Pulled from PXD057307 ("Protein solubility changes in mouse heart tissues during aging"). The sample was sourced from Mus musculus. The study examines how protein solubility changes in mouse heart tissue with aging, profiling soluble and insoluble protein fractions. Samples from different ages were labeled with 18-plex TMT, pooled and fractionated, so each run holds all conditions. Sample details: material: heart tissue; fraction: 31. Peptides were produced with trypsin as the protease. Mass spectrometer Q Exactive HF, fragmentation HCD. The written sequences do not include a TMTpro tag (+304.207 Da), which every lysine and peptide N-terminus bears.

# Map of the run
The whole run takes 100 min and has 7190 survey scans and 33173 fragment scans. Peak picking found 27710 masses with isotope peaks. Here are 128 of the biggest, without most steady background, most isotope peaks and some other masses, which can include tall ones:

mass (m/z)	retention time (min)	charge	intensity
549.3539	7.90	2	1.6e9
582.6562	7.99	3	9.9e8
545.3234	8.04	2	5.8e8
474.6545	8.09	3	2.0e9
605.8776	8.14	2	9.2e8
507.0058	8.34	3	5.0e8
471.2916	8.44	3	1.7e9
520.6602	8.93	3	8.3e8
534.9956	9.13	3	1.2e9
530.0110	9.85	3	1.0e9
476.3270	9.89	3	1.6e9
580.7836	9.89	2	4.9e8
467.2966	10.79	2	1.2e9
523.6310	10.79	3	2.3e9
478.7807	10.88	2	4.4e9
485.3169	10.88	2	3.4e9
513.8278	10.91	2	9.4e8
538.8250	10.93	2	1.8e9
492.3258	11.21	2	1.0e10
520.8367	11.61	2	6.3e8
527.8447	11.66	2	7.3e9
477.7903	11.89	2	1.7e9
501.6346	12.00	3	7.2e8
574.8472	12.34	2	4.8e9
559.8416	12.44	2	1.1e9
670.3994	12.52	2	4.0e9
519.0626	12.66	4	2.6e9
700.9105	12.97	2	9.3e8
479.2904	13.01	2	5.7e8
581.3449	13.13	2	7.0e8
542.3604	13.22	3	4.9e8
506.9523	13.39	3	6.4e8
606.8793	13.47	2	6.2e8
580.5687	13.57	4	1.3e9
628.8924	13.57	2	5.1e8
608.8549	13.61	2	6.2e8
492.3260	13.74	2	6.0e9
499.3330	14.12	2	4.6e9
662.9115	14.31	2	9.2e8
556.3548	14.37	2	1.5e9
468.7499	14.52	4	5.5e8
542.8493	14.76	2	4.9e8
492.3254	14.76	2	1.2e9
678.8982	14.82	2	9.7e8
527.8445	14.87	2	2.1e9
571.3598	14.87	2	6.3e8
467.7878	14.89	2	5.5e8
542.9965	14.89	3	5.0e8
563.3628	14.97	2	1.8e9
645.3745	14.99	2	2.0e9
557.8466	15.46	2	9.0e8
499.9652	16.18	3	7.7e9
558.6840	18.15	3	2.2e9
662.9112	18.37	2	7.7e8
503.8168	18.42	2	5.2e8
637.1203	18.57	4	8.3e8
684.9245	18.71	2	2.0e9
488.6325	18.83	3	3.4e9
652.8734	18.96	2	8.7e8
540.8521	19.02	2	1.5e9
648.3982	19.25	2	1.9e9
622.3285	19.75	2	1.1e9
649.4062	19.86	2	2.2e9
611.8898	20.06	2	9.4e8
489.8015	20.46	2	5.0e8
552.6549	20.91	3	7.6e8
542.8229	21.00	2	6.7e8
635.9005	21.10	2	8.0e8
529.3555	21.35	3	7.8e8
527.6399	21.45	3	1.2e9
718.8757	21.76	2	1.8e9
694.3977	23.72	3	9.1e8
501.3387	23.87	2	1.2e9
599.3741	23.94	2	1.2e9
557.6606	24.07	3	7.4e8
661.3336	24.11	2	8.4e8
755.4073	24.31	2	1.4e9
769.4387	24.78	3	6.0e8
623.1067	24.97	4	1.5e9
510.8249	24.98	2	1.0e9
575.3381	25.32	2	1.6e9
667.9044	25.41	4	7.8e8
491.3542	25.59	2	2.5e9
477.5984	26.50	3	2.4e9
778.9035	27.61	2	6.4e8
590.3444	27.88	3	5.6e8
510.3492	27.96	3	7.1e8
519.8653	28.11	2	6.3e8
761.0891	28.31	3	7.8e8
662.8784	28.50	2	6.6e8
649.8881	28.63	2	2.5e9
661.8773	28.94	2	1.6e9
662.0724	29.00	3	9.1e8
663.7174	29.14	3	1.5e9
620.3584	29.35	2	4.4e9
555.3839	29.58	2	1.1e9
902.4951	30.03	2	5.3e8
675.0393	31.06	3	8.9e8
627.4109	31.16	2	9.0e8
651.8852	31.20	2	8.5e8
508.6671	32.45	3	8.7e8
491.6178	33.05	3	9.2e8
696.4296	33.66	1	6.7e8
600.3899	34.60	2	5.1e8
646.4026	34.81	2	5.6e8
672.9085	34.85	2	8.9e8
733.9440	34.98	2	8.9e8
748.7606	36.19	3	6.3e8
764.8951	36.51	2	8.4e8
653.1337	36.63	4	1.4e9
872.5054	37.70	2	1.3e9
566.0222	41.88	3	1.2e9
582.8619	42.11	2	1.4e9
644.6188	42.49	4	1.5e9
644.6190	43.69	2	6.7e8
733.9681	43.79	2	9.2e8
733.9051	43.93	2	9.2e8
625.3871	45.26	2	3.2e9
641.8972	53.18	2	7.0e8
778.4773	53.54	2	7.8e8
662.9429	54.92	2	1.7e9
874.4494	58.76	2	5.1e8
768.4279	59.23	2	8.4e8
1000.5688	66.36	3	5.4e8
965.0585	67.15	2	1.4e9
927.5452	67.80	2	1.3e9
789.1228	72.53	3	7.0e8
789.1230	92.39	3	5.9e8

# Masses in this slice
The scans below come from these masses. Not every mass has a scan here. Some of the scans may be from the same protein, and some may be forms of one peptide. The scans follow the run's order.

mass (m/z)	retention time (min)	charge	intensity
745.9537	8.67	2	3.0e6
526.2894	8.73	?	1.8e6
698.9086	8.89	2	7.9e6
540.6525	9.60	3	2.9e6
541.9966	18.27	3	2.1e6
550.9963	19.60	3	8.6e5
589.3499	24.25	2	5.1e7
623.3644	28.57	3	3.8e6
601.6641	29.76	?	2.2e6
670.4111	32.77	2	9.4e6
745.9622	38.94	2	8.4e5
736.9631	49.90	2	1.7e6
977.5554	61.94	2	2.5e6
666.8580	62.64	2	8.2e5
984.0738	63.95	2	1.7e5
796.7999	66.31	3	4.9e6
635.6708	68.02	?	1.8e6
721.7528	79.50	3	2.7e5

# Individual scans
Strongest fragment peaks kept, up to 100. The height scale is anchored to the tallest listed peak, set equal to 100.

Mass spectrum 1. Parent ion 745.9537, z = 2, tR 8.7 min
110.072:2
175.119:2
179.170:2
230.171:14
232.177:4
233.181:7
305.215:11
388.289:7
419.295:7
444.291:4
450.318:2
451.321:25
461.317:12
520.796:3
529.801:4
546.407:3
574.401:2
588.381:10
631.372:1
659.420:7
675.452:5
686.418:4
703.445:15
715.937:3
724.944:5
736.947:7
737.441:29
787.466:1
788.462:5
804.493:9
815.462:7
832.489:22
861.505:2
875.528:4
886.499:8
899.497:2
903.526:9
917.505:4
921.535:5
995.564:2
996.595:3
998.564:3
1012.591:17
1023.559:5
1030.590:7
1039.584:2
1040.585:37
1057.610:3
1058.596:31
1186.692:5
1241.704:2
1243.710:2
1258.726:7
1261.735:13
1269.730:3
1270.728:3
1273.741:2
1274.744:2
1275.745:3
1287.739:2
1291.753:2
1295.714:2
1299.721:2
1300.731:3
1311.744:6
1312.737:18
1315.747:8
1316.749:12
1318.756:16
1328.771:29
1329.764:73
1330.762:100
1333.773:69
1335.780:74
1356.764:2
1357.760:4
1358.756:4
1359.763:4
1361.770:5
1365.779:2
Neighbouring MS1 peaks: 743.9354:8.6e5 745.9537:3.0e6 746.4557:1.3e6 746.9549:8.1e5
Peak labels: 451.321 is y1 +K | 588.381 is y2 +H | 659.420 is y3 +A | 788.462 is y4 +E | 917.505 is y5 +E | 1030.590 is y6 +L | 461.317 is b1 +R | 574.401 is b2 +L | 703.445 is b3 +E | 832.489 is b4 +E | 903.526 is b5 +A | 1040.585 is b6 +H | 520.796 is b6²⁺ | 899.497 is y5-H2O | 686.418 is b3-NH3 | 815.462 is b4-NH3 | 886.499 is b5-NH3 | 1023.559 is b6-NH3 | 546.407 is a2 | 675.452 is a3 | 804.493 is a4 | 875.528 is a5 | 1012.591 is a6 | 736.947 is parent-H2O²⁺ | 737.441 is parent-NH3²⁺ | 110.072 is imm. H | 305.215 is tag ion
Call: RLEEAHK, near certain, 99%
Source protein: Spectrin beta chain, non-erythrocytic 1 (Sptbn1, Q62261)

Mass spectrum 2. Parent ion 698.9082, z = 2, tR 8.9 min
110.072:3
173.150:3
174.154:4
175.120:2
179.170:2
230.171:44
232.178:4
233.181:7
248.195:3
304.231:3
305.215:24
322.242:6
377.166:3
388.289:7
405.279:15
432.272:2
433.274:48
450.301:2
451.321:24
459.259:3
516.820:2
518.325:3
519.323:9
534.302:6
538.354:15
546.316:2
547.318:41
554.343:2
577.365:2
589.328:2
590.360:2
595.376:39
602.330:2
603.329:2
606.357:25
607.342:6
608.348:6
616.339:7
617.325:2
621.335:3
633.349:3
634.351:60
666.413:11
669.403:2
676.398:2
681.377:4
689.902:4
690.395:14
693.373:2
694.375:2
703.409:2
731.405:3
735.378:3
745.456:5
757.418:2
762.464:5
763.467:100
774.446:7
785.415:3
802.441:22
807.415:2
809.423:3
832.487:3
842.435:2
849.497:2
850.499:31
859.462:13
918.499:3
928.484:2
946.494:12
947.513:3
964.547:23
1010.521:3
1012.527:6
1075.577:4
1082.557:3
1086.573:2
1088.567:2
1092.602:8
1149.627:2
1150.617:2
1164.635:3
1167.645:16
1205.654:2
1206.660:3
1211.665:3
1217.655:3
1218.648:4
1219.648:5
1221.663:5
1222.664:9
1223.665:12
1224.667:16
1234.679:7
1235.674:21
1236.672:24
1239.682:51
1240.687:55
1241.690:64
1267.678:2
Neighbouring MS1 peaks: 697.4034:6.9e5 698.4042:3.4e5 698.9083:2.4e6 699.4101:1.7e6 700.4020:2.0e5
Peak labels: 451.321 is y1 +K | 538.354 is y2 +S | 595.376 is y3 +G | 666.413 is y4 +A | 763.467 is y5 +P | 850.499 is y6 +S | 964.547 is y7 +N | 433.274 is b1 +Q | 547.318 is b2 +N | 634.351 is b3 +S | 731.405 is b4 +P | 802.441 is b5 +A | 859.462 is b6 +G | 946.494 is b7 +S | 577.365 is y3-H2O | 745.456 is y5-H2O | 832.487 is y6-H2O | 947.513 is y7-NH3 | 616.339 is b3-H2O | 617.325 is b3-NH3 | 785.415 is b5-NH3 | 842.435 is b6-NH3 | 928.484 is b7-H2O | 405.279 is a1 | 519.323 is a2 | 606.357 is a3 | 703.409 is a4 | 774.446 is a5 | 918.499 is a7 | 689.902 is parent-H2O²⁺ | 690.395 is parent-NH3²⁺ | 305.215 is tag ion
Call: QNSPAGSK, near certain, 99%
Source protein: Ataxin-2 (Atxn2, O70305)

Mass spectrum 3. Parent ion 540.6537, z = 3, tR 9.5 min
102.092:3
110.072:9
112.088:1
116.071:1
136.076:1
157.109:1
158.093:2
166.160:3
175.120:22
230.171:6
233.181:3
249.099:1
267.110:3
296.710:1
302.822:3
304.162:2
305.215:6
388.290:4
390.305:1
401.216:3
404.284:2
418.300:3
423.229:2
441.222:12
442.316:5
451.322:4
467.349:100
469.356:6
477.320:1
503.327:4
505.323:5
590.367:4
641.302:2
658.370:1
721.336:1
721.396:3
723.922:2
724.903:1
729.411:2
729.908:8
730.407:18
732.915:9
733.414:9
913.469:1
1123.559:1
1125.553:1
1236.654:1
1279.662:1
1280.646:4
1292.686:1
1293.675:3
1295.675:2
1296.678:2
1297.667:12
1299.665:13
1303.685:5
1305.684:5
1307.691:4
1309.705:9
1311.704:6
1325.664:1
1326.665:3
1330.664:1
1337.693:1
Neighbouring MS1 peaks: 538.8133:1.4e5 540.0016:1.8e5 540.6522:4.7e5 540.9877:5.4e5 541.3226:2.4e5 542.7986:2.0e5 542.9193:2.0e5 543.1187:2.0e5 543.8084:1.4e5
Peak labels: 175.120 is y1 +R | 304.162 is y2 +E | 441.222 is y3 +H | 641.302 is y5 +AE | 418.300 is b1 +L | 590.367 is b5²⁺ | 157.109 is y1-H2O | 158.093 is y1-NH3 | 390.305 is a1 | 110.072 is imm. H | 112.088 is imm. R-NH3 | 305.215 is tag ion
Call: LEKAEHER, near certain, 99%
Source protein: Spectrin beta chain, non-erythrocytic 1 (Sptbn1, Q62261)

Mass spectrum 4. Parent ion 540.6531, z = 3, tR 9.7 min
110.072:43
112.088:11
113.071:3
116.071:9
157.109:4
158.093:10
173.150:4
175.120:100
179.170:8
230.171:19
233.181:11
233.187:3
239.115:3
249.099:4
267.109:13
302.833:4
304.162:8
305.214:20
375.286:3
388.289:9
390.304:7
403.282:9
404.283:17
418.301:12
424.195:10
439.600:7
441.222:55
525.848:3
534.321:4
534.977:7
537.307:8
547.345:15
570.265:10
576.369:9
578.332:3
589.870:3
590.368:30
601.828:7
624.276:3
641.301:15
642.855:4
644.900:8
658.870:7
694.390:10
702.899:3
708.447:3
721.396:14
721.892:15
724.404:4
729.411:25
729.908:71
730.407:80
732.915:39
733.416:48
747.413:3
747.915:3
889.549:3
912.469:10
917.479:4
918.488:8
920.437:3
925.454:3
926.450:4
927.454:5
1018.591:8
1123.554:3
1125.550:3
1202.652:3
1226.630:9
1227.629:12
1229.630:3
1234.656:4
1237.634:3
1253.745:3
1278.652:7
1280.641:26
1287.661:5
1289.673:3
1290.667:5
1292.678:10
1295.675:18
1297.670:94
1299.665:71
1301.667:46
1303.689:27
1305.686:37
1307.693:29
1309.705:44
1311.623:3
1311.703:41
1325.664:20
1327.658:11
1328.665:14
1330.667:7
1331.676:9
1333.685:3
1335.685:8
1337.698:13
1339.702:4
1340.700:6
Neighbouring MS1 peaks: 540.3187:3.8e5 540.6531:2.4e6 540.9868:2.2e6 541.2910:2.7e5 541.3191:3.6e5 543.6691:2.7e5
Same precursor as scan 3 and at about the same time. The peaks in common include scan 3's b1, b5²⁺, y1, y2, y3 and y5.
Peak labels: 175.120 is y1 +R | 304.162 is y2 +E | 441.222 is y3 +H | 570.265 is y4 +E | 641.301 is y5 +A | 537.307 is y6²⁺ +K | 1202.652 is y7 +E | 601.828 is y7²⁺ | 418.301 is b1 +L | 547.345 is b2 +E | 525.848 is b4²⁺ +KA | 590.368 is b5²⁺ +E | 157.109 is y1-H2O | 158.093 is y1-NH3 | 424.195 is y3-NH3 | 624.276 is y5-NH3 | 390.304 is a1 | 534.977 is parent-NH3³⁺ | 110.072 is imm. H | 112.088 is imm. R-NH3 | 305.214 is tag ion
Call: LEKAEHER, near certain, 99%
Source protein: Spectrin beta chain, non-erythrocytic 1 (Sptbn1, Q62261)

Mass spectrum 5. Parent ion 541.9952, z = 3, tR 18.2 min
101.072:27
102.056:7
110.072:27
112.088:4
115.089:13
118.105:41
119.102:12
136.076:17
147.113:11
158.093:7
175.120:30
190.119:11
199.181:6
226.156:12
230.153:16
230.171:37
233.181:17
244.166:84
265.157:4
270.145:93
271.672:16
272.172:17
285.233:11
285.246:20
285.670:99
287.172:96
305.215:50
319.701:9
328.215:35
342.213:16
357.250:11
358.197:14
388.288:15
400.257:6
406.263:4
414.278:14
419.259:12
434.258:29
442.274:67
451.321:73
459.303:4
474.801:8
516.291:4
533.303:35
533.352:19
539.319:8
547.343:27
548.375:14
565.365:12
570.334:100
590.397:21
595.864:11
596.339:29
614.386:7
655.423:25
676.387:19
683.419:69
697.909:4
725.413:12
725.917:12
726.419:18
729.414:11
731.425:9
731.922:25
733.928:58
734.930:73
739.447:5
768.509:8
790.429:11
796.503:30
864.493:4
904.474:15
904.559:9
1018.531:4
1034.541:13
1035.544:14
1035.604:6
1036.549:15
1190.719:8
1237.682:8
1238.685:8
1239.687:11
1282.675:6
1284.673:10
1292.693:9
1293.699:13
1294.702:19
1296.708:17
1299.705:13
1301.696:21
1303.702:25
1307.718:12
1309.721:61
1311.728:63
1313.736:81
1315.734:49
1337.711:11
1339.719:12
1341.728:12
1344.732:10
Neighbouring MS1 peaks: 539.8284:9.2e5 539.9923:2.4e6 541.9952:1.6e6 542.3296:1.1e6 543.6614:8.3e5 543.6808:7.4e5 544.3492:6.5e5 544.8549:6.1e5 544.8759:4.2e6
Peak labels: 451.321 is y1 +K | 474.801 is y5²⁺ | 539.319 is y6²⁺ +E | 1190.719 is y7 +L | 595.864 is y7²⁺ | 434.258 is b1 +E | 547.343 is b2 +L | 676.387 is b3 +E | 790.429 is b4 +N | 904.474 is b5 +N | 590.397 is y2-NH3 | 406.263 is a1 | 102.056 is imm. E | 112.088 is imm. R-NH3 | 305.215 is tag ion
Call: ELENNIRK, very likely, 90%
Source protein: Protein kinase C epsilon type (Prkce, P16054)

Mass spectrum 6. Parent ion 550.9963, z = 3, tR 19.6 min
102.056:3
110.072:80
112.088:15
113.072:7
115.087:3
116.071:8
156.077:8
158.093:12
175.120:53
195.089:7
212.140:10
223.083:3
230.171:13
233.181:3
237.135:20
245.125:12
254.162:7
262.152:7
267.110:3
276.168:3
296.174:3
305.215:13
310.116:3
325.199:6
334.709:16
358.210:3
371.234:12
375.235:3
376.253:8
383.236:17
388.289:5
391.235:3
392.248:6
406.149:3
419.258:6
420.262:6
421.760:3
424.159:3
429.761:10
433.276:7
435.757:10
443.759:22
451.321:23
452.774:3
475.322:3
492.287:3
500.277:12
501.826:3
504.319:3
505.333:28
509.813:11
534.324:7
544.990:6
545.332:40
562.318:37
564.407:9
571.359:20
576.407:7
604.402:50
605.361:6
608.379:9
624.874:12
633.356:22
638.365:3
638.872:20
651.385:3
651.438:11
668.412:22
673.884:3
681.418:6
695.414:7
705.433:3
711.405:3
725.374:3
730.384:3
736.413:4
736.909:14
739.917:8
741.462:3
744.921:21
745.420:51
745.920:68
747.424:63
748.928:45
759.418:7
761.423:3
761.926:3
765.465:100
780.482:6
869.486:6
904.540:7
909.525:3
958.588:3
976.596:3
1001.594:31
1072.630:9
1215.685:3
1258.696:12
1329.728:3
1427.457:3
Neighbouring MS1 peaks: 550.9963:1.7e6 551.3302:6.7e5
Peak labels: 175.120 is y1 +R | 262.152 is y2 +S | 375.235 is y3 +L | 571.359 is y5 +PV | 668.412 is y6 +P | 334.709 is y6²⁺ | 765.465 is y7 +P | 383.236 is y7²⁺ | 509.813 is y9²⁺ +PR | 545.332 is y10²⁺ +A | 638.365 is y12²⁺ +GE | 376.253 is b1 +A | 433.276 is b2 +G | 562.318 is b3 +E | 633.356 is b4 +A | 443.759 is b6²⁺ +PR | 492.287 is b7²⁺ +P | 638.872 is b10²⁺ +PPV | 695.414 is b11²⁺ +L | 158.093 is y1-NH3 | 245.125 is y2-NH3 | 358.210 is y3-NH3 | 651.385 is y6-NH3 | 904.540 is y8-NH3 | 452.774 is y8-NH3²⁺ | 1001.594 is y9-NH3 | 1072.630 is y10-NH3 | 1258.696 is y12-NH3 | 869.486 is b6-NH3 | 534.324 is a3 | 605.361 is a4 | 544.990 is parent-H2O³⁺ | 325.199 is int. APR | 391.235 is int. PPPV | 504.319 is int. PPPVL | 102.056 is imm. E | 112.088 is imm. R-NH3 | 305.215 is tag ion
Call: AGEAPRPPPVLSR, near certain, 99%
Source protein: Latent-transforming growth factor beta-binding protein 2 (Ltbp2, O08999)

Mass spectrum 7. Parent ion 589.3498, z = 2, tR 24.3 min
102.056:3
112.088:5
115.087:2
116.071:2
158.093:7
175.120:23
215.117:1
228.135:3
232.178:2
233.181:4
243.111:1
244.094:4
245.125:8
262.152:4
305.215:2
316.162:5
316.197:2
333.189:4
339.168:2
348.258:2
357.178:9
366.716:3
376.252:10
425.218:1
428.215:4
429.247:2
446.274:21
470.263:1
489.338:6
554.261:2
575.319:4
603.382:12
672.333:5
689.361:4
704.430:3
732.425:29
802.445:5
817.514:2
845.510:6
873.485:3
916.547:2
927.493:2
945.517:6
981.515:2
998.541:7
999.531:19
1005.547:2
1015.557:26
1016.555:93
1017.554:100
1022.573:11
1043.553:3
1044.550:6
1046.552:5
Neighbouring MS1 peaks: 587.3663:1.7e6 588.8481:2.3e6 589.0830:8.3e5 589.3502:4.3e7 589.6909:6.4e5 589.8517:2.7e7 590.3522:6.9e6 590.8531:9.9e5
Peak labels: 175.120 is y1 +R | 262.152 is y2 +S | 333.189 is y3 +A | 446.274 is y4 +L | 575.319 is y5 +E | 689.361 is y6 +N | 802.445 is y7 +L | 376.252 is b1 +A | 489.338 is b2 +L | 603.382 is b3 +N | 732.425 is b4 +E | 845.510 is b5 +L | 916.547 is b6 +A | 158.093 is y1-NH3 | 245.125 is y2-NH3 | 316.162 is y3-NH3 | 429.247 is y4-NH3 | 672.333 is y6-NH3 | 348.258 is a1 | 704.430 is a4 | 817.514 is a5 | 339.168 is int. LNE-H2O | 357.178 is int. LNE | 428.215 is int. NELA | 470.263 is int. LNEL | 102.056 is imm. E | 112.088 is imm. R-NH3 | 305.215 is tag ion
Call: ALNELASR, near certain, 99%
Source protein: Laminin subunit alpha-5 (Lama5, Q61001)

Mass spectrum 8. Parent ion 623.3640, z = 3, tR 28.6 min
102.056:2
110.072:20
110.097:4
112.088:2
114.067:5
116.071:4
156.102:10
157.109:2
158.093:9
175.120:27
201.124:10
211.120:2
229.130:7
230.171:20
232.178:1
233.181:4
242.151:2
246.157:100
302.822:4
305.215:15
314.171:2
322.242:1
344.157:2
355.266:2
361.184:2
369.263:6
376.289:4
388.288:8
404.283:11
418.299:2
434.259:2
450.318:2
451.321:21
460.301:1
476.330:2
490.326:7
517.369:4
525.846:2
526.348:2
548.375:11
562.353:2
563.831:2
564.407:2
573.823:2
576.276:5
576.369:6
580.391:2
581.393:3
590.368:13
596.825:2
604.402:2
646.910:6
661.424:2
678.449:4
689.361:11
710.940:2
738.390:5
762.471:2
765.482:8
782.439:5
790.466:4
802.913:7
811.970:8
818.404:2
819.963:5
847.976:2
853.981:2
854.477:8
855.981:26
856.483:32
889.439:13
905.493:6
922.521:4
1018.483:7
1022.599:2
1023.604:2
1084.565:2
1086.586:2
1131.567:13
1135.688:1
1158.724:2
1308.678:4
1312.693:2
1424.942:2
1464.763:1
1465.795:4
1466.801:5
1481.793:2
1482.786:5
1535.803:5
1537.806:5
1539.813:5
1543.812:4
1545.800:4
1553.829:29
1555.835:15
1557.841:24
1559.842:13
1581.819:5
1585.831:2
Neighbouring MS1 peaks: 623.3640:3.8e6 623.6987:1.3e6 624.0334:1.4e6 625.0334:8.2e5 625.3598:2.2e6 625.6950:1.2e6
Peak labels: 175.120 is y1 +R | 246.157 is y2 +A | 361.184 is y3 +D | 576.276 is y5 +QS | 689.361 is y6 +L | 818.404 is y7 +E | 889.439 is y8 +A | 1018.483 is y9 +E | 1131.567 is y10 +L | 369.263 is b1²⁺ +K | 490.326 is b3²⁺ +LE | 525.846 is b4²⁺ +A | 590.368 is b5²⁺ +E | 646.910 is b6²⁺ +L | 710.940 is b7²⁺ +Q | 811.970 is b9²⁺ +SD | 157.109 is y1-H2O | 158.093 is y1-NH3 | 229.130 is y2-NH3 | 344.157 is y3-NH3 | 314.171 is int. LEA | 102.056 is imm. E | 112.088 is imm. R-NH3 | 305.215 is tag ion | 526.348 is b4²⁺ isotope
Call: KLEAELQSDAR, near certain, 99%
Source protein: N-myc-interactor (Nmi, O35309)

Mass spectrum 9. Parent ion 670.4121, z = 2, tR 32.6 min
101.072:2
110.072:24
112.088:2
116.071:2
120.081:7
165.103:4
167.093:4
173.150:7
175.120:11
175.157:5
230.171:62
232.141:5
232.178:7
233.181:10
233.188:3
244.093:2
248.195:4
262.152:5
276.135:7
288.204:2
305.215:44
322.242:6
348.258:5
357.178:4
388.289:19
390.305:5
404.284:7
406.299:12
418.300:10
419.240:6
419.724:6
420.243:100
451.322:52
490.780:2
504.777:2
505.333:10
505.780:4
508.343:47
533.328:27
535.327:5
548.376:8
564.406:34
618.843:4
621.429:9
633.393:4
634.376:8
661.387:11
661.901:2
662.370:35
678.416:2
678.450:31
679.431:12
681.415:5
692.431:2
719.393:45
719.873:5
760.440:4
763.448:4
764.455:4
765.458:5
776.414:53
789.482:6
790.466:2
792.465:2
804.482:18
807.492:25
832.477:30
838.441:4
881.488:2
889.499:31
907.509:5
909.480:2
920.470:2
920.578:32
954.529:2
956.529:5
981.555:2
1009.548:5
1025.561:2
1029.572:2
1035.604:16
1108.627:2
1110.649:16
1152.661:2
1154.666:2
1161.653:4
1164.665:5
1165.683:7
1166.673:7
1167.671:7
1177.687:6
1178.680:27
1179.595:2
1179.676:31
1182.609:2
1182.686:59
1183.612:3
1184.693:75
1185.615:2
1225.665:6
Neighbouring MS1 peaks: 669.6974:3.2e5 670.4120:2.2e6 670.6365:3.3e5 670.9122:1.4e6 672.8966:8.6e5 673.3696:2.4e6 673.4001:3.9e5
Peak labels: 451.322 is y1 +K | 508.343 is y2 +G | 621.429 is y3 +I | 678.450 is y4 +G | 807.492 is y5 +E | 920.578 is y6 +L | 420.243 is b1 +D | 533.328 is b2 +L | 662.370 is b3 +E | 719.393 is b4 +G | 832.477 is b5 +I | 889.499 is b6 +G | 789.482 is y5-H2O | 790.466 is y5-NH3 | 505.333 is a2 | 634.376 is a3 | 804.482 is a5 | 661.901 is parent-NH3²⁺ | 357.178 is int. EGIG | 305.215 is tag ion
Call: DLEGIGK, near certain, 99%
Source protein: Dystonin (Dst, Q91ZU6)

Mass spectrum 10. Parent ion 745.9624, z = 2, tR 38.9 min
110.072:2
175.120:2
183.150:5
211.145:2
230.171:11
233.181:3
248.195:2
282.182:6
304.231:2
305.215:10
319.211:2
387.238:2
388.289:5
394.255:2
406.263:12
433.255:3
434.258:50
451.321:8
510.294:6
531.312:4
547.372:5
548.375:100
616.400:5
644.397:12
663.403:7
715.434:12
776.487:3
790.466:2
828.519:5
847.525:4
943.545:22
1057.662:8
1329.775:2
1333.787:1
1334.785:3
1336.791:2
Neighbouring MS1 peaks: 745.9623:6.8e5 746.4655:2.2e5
Peak labels: 451.321 is y1 +K | 548.375 is y2 +P | 663.403 is y3 +D | 776.487 is y4 +L | 847.525 is y5 +A | 1057.662 is y7 +PI | 434.258 is b1 +E | 531.312 is b2 +P | 644.397 is b3 +I | 715.434 is b4 +A | 828.519 is b5 +L | 943.545 is b6 +D | 406.263 is a1 | 616.400 is a3 | 183.150 is int. PI-CO | 211.145 is int. PI | 282.182 is int. PIA | 510.294 is int. PIALD | 305.215 is tag ion
Call: EPIALDPK, near certain, 99%
Source protein: Dystonin (Dst, Q91ZU6)

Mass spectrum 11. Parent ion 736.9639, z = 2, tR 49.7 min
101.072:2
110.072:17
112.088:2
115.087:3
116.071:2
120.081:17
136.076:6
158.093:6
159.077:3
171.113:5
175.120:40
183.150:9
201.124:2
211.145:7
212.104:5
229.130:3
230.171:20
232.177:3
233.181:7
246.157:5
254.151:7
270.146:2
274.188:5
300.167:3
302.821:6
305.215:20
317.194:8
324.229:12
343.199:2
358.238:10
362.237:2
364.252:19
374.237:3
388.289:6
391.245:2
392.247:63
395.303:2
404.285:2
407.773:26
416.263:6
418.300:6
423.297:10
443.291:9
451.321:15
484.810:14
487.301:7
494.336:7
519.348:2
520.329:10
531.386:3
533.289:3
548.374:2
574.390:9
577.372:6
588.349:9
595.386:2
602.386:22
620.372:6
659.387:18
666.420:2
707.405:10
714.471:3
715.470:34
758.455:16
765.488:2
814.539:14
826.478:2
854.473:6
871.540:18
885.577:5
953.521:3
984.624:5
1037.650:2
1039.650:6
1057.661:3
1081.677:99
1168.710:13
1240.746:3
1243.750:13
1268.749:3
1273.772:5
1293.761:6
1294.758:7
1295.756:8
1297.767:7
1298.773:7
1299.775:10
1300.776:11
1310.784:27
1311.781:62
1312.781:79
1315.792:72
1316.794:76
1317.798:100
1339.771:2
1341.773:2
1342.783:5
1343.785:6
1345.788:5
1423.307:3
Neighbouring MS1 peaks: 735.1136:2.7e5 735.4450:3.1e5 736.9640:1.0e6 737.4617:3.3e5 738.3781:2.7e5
Peak labels: 175.120 is y1 +R | 246.157 is y2 +A | 317.194 is y3 +A | 416.263 is y4 +V | 487.301 is y5 +A | 588.349 is y6 +T | 659.387 is y7 +A | 758.455 is y8 +V | 871.540 is y9 +L | 984.624 is y10 +I | 1081.677 is y11 +P | 392.247 is b1 +S | 602.386 is b3 +PI | 715.470 is b4 +L | 814.539 is b5 +V | 885.577 is b6 +A | 1057.661 is b8 +TA | 158.093 is y1-NH3 | 229.130 is y2-NH3 | 300.167 is y3-NH3 | 1039.650 is b8-H2O | 364.252 is a1 | 574.390 is a3 | 324.229 is int. PIL | 343.199 is int. VATA | 423.297 is int. PILV | 494.336 is int. PILVA | 595.386 is int. PILVAT | 112.088 is imm. R-NH3 | 305.215 is tag ion
Call: SPILVATAVAAR, near certain, 99%
Source protein: ATP-dependent RNA helicase DDX3X (Ddx3x, Q62167) (or a close relative)

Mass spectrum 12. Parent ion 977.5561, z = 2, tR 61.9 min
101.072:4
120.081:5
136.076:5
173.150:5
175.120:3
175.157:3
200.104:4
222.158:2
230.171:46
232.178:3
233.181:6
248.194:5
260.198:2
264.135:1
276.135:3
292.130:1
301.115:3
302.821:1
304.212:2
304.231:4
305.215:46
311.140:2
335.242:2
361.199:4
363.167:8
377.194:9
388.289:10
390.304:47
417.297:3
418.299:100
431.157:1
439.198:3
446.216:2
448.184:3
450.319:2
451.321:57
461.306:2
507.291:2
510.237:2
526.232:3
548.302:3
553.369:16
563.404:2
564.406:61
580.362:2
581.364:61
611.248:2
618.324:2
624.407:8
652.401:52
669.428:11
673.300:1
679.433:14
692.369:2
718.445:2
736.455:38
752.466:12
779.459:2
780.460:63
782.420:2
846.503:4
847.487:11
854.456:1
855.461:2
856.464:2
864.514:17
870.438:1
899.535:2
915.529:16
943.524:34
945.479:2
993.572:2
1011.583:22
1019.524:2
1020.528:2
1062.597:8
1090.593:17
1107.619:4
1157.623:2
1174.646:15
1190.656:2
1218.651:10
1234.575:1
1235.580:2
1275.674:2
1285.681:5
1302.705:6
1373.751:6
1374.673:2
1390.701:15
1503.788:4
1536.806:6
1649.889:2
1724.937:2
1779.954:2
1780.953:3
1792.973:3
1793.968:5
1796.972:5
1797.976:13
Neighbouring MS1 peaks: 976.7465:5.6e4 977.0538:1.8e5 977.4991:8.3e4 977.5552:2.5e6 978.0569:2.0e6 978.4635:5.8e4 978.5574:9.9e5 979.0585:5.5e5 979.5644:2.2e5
Peak labels: 451.321 is y1 +K | 564.406 is y2 +L | 679.433 is y3 +D | 736.455 is y4 +G | 864.514 is y5 +Q | 1011.583 is y6 +F | 1174.646 is y7 +Y | 1302.705 is y8 +Q | 1373.751 is y9 +A | 1536.806 is y10 +Y | 418.299 is b1 +L | 581.364 is b2 +Y | 652.401 is b3 +A | 780.460 is b4 +Q | 943.524 is b5 +Y | 1090.593 is b6 +F | 1218.651 is b7 +Q | 1275.674 is b8 +G | 1390.701 is b9 +D | 1503.788 is b10 +L | 718.445 is y4-H2O | 846.503 is y5-H2O | 847.487 is y5-NH3 | 993.572 is y6-H2O | 1157.623 is y7-NH3 | 1285.681 is y8-NH3 | 390.304 is a1 | 553.369 is a2 | 624.407 is a3 | 752.466 is a4 | 915.529 is a5 | 1062.597 is a6 | 1190.656 is a7 | 200.104 is int. AQ | 264.135 is int. QY-CO | 276.135 is int. FQ | 292.130 is int. QY | 301.115 is int. QGD | 311.140 is int. YF | 363.167 is int. YAQ | 439.198 is int. QYF | 448.184 is int. FQGD | 510.237 is int. AQYF | 526.232 is int. YAQY | 101.072 is imm. Q | 120.081 is imm. F | 136.076 is imm. Y | 305.215 is tag ion
Call: LYAQYFQGDLK, near certain, 99%
Source protein: [Pyruvate dehydrogenase (acetyl-transferring)] kinase isozyme 1, mitochondrial (Pdk1, Q8BFP9)

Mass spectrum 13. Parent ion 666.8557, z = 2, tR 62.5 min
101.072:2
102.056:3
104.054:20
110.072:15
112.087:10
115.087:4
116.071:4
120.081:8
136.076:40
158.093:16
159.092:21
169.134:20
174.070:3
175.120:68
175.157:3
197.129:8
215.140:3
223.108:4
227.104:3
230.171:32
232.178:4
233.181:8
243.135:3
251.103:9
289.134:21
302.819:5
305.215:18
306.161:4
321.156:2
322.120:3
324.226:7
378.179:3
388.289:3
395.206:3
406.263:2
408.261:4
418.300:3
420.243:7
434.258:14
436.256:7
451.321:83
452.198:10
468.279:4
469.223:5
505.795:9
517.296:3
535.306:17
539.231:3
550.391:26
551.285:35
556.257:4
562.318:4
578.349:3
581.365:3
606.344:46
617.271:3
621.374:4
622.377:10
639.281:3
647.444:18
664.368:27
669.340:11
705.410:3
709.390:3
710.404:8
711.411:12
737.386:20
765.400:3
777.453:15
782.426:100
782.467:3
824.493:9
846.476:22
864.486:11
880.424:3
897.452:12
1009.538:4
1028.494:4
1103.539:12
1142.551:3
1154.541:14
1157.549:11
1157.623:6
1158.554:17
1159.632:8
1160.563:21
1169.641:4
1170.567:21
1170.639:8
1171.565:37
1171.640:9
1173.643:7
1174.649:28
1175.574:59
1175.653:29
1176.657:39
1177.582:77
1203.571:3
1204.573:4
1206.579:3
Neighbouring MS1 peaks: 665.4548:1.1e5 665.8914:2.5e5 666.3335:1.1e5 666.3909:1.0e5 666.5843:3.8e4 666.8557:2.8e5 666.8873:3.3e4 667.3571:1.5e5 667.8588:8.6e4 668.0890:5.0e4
Peak labels: 175.120 is y1 +R | 306.161 is y2 +M | 469.223 is y3 +Y | 556.257 is y4 +S | 669.340 is y5 +L | 782.426 is y6 +I | 897.452 is y7 +D | 436.256 is b1 +M | 551.285 is b2 +D | 664.368 is b3 +I | 777.453 is b4 +L | 864.486 is b5 +S | 158.093 is y1-NH3 | 289.134 is y2-NH3 | 452.198 is y3-NH3 | 539.231 is y4-NH3 | 765.400 is y6-NH3 | 880.424 is y7-NH3 | 846.476 is b5-H2O | 1009.538 is b6-H2O | 408.261 is a1 | 104.054 is imm. M | 112.087 is imm. R-NH3 | 136.076 is imm. Y | 305.215 is tag ion
Call: MDILSYMR, near certain, 99%
Source protein: Glutathione peroxidase 3 (Gpx3, P46412)

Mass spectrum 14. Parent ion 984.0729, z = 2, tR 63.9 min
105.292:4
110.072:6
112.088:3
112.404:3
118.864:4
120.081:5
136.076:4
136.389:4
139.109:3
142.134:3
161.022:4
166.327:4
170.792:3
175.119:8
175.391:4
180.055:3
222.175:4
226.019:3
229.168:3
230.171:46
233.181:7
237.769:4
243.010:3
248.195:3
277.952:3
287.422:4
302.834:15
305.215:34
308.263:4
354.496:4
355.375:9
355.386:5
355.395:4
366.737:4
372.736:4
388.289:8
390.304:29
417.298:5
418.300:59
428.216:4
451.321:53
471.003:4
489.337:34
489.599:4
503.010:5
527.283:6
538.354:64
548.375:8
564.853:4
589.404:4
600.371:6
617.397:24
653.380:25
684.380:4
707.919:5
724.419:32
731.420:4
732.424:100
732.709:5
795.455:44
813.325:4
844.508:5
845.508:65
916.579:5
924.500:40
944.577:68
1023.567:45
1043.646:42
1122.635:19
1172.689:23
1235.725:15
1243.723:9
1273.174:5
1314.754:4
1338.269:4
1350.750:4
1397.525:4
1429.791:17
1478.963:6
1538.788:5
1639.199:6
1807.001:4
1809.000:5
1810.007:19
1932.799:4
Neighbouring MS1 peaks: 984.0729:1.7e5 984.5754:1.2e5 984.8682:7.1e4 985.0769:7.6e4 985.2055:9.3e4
Peak labels: 451.321 is y1 +K | 538.354 is y2 +S | 653.380 is y3 +D | 724.419 is y4 +A | 795.455 is y5 +A | 924.500 is y6 +E | 1023.567 is y7 +V | 1122.635 is y8 +V | 1235.725 is y9 +L | 1350.750 is y10 +D | 418.300 is b1 +L | 489.337 is b2 +A | 617.397 is b3 +Q | 732.424 is b4 +D | 845.508 is b5 +L | 944.577 is b6 +V | 1043.646 is b7 +V | 1172.689 is b8 +E | 1243.723 is b9 +A | 1314.754 is b10 +A | 1429.791 is b11 +D | 600.371 is b3-NH3 | 390.304 is a1 | 589.404 is a3 | 916.579 is a6 | 428.216 is int. AQDL | 305.215 is tag ion
Call: LAQDLVVEAADSK, near certain, 99%
Source protein: Dystonin (Dst, Q91ZU6)

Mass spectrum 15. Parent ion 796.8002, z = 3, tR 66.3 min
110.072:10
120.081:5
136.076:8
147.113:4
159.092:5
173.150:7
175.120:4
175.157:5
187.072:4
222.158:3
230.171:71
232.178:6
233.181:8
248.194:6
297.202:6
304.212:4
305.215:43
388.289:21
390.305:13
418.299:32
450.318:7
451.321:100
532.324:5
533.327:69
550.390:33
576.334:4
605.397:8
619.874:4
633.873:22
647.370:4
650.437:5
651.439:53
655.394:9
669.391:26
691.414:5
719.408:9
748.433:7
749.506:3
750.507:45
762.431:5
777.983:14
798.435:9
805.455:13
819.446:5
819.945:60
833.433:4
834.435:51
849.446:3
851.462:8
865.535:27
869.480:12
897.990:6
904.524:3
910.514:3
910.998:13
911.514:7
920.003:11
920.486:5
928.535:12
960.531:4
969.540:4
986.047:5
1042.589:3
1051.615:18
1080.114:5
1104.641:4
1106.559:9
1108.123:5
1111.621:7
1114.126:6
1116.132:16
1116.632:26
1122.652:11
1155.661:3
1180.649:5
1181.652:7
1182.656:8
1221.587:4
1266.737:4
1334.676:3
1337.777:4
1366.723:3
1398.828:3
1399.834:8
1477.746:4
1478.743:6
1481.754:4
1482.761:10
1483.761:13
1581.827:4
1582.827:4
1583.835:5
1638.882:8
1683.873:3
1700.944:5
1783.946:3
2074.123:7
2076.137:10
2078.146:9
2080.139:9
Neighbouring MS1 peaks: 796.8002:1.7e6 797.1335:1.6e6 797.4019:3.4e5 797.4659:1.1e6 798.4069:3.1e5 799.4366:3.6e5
Peak labels: 451.321 is y1 +K | 550.390 is y2 +V | 651.439 is y3 +T | 750.507 is y4 +V | 865.535 is y5 +D | 1051.615 is y6 +W | 1122.652 is y7 +A | 777.983 is y8²⁺ +K | 928.535 is y10²⁺ +WD | 986.047 is y11²⁺ +D | 418.299 is b1 +L | 533.327 is b2 +D | 719.408 is b3 +W | 834.435 is b4 +D | 1266.737 is b5 +K | 633.873 is b5²⁺ | 1337.777 is b6 +A | 669.391 is b6²⁺ | 762.431 is b7²⁺ +W | 1638.882 is b8 +D | 819.945 is b8²⁺ | 869.480 is b9²⁺ +V | 920.003 is b10²⁺ +T | 969.540 is b11²⁺ +V | 1104.641 is y7-H2O | 910.998 is b10-H2O²⁺ | 960.531 is b11-H2O²⁺ | 390.305 is a1 | 691.414 is a3 | 805.455 is int. WDKA | 849.446 is int. DWDK | 159.092 is imm. W | 305.215 is tag ion
Call: LDWDKAWDVTVK, near certain, 99%
Source protein: Glycogen phosphorylase, muscle form (Pygm, Q9WUB3)

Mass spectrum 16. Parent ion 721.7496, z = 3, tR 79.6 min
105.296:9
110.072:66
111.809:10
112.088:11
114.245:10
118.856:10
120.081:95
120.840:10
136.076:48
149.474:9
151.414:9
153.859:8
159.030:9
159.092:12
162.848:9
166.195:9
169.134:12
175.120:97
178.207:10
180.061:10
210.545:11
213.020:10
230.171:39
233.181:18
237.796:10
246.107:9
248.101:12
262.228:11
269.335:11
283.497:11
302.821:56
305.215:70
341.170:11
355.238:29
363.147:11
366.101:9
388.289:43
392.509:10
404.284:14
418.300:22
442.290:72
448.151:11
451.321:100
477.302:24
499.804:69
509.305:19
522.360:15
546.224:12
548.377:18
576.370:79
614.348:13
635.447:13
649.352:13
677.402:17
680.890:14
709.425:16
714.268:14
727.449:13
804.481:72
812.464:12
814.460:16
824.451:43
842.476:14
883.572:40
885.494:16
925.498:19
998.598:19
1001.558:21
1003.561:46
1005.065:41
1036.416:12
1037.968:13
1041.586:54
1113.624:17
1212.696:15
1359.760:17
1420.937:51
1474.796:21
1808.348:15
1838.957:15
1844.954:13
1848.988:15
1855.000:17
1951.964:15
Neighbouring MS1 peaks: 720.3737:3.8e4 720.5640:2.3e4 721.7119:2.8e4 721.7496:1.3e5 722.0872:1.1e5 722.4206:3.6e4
Peak labels: 175.120 is y1 +R | 883.572 is y4 +YLK | 442.290 is y4²⁺ | 998.598 is y5 +D | 499.804 is y5²⁺ | 1113.624 is y6 +D | 1212.696 is y7 +V | 1359.760 is y8 +F | 1474.796 is y9 +D | 477.302 is b2 +TA | 576.370 is b3 +V | 804.481 is b5 +LD | 548.377 is a3 | 112.088 is imm. R-NH3 | 120.081 is imm. F | 136.076 is imm. Y | 305.215 is tag ion
Call: TAVLDFVDDYLKR, near certain, 99%
Source protein: Syntaxin-18 (Stx18, Q8VDS8)

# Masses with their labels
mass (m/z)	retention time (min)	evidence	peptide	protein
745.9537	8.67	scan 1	RLEEAHK	Sptbn1
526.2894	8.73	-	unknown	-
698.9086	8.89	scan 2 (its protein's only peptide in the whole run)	QNSPAGSK	Atxn2 (rests on one peptide)
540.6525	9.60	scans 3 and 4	LEKAEHER	Sptbn1
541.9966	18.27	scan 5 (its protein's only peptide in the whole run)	ELENNIRK	Prkce (rests on one peptide)
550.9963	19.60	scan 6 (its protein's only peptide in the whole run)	AGEAPRPPPVLSR	Ltbp2 (rests on one peptide)
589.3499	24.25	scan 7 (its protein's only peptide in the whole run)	ALNELASR	Lama5 (rests on one peptide)
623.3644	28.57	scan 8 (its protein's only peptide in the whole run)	KLEAELQSDAR	Nmi (rests on one peptide)
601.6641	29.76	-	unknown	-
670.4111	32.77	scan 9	DLEGIGK	Dst
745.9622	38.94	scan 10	EPIALDPK	Dst
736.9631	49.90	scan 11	SPILVATAVAAR	Ddx3x (or a close relative)
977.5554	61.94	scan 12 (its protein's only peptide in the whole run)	LYAQYFQGDLK	Pdk1 (rests on one peptide)
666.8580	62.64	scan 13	MDILSYMR	Gpx3
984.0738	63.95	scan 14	LAQDLVVEAADSK	Dst
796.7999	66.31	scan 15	LDWDKAWDVTVK	Pygm
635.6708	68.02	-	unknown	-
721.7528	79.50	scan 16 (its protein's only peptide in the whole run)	TAVLDFVDDYLKR	Stx18 (rests on one peptide)

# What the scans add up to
- Scans 1, 3 and 4: 2 peptides of Spectrin beta chain, non-erythrocytic 1 (Sptbn1, Q62261). These scans cover residues 399-406 and 1587-1593 of its 2363 residues.
- Scans 9, 10 and 14: 3 peptides of Dystonin (Dst, Q91ZU6). These scans cover residues 1283-1289, 4004-4011 and 5055-5067 of its 7393 residues.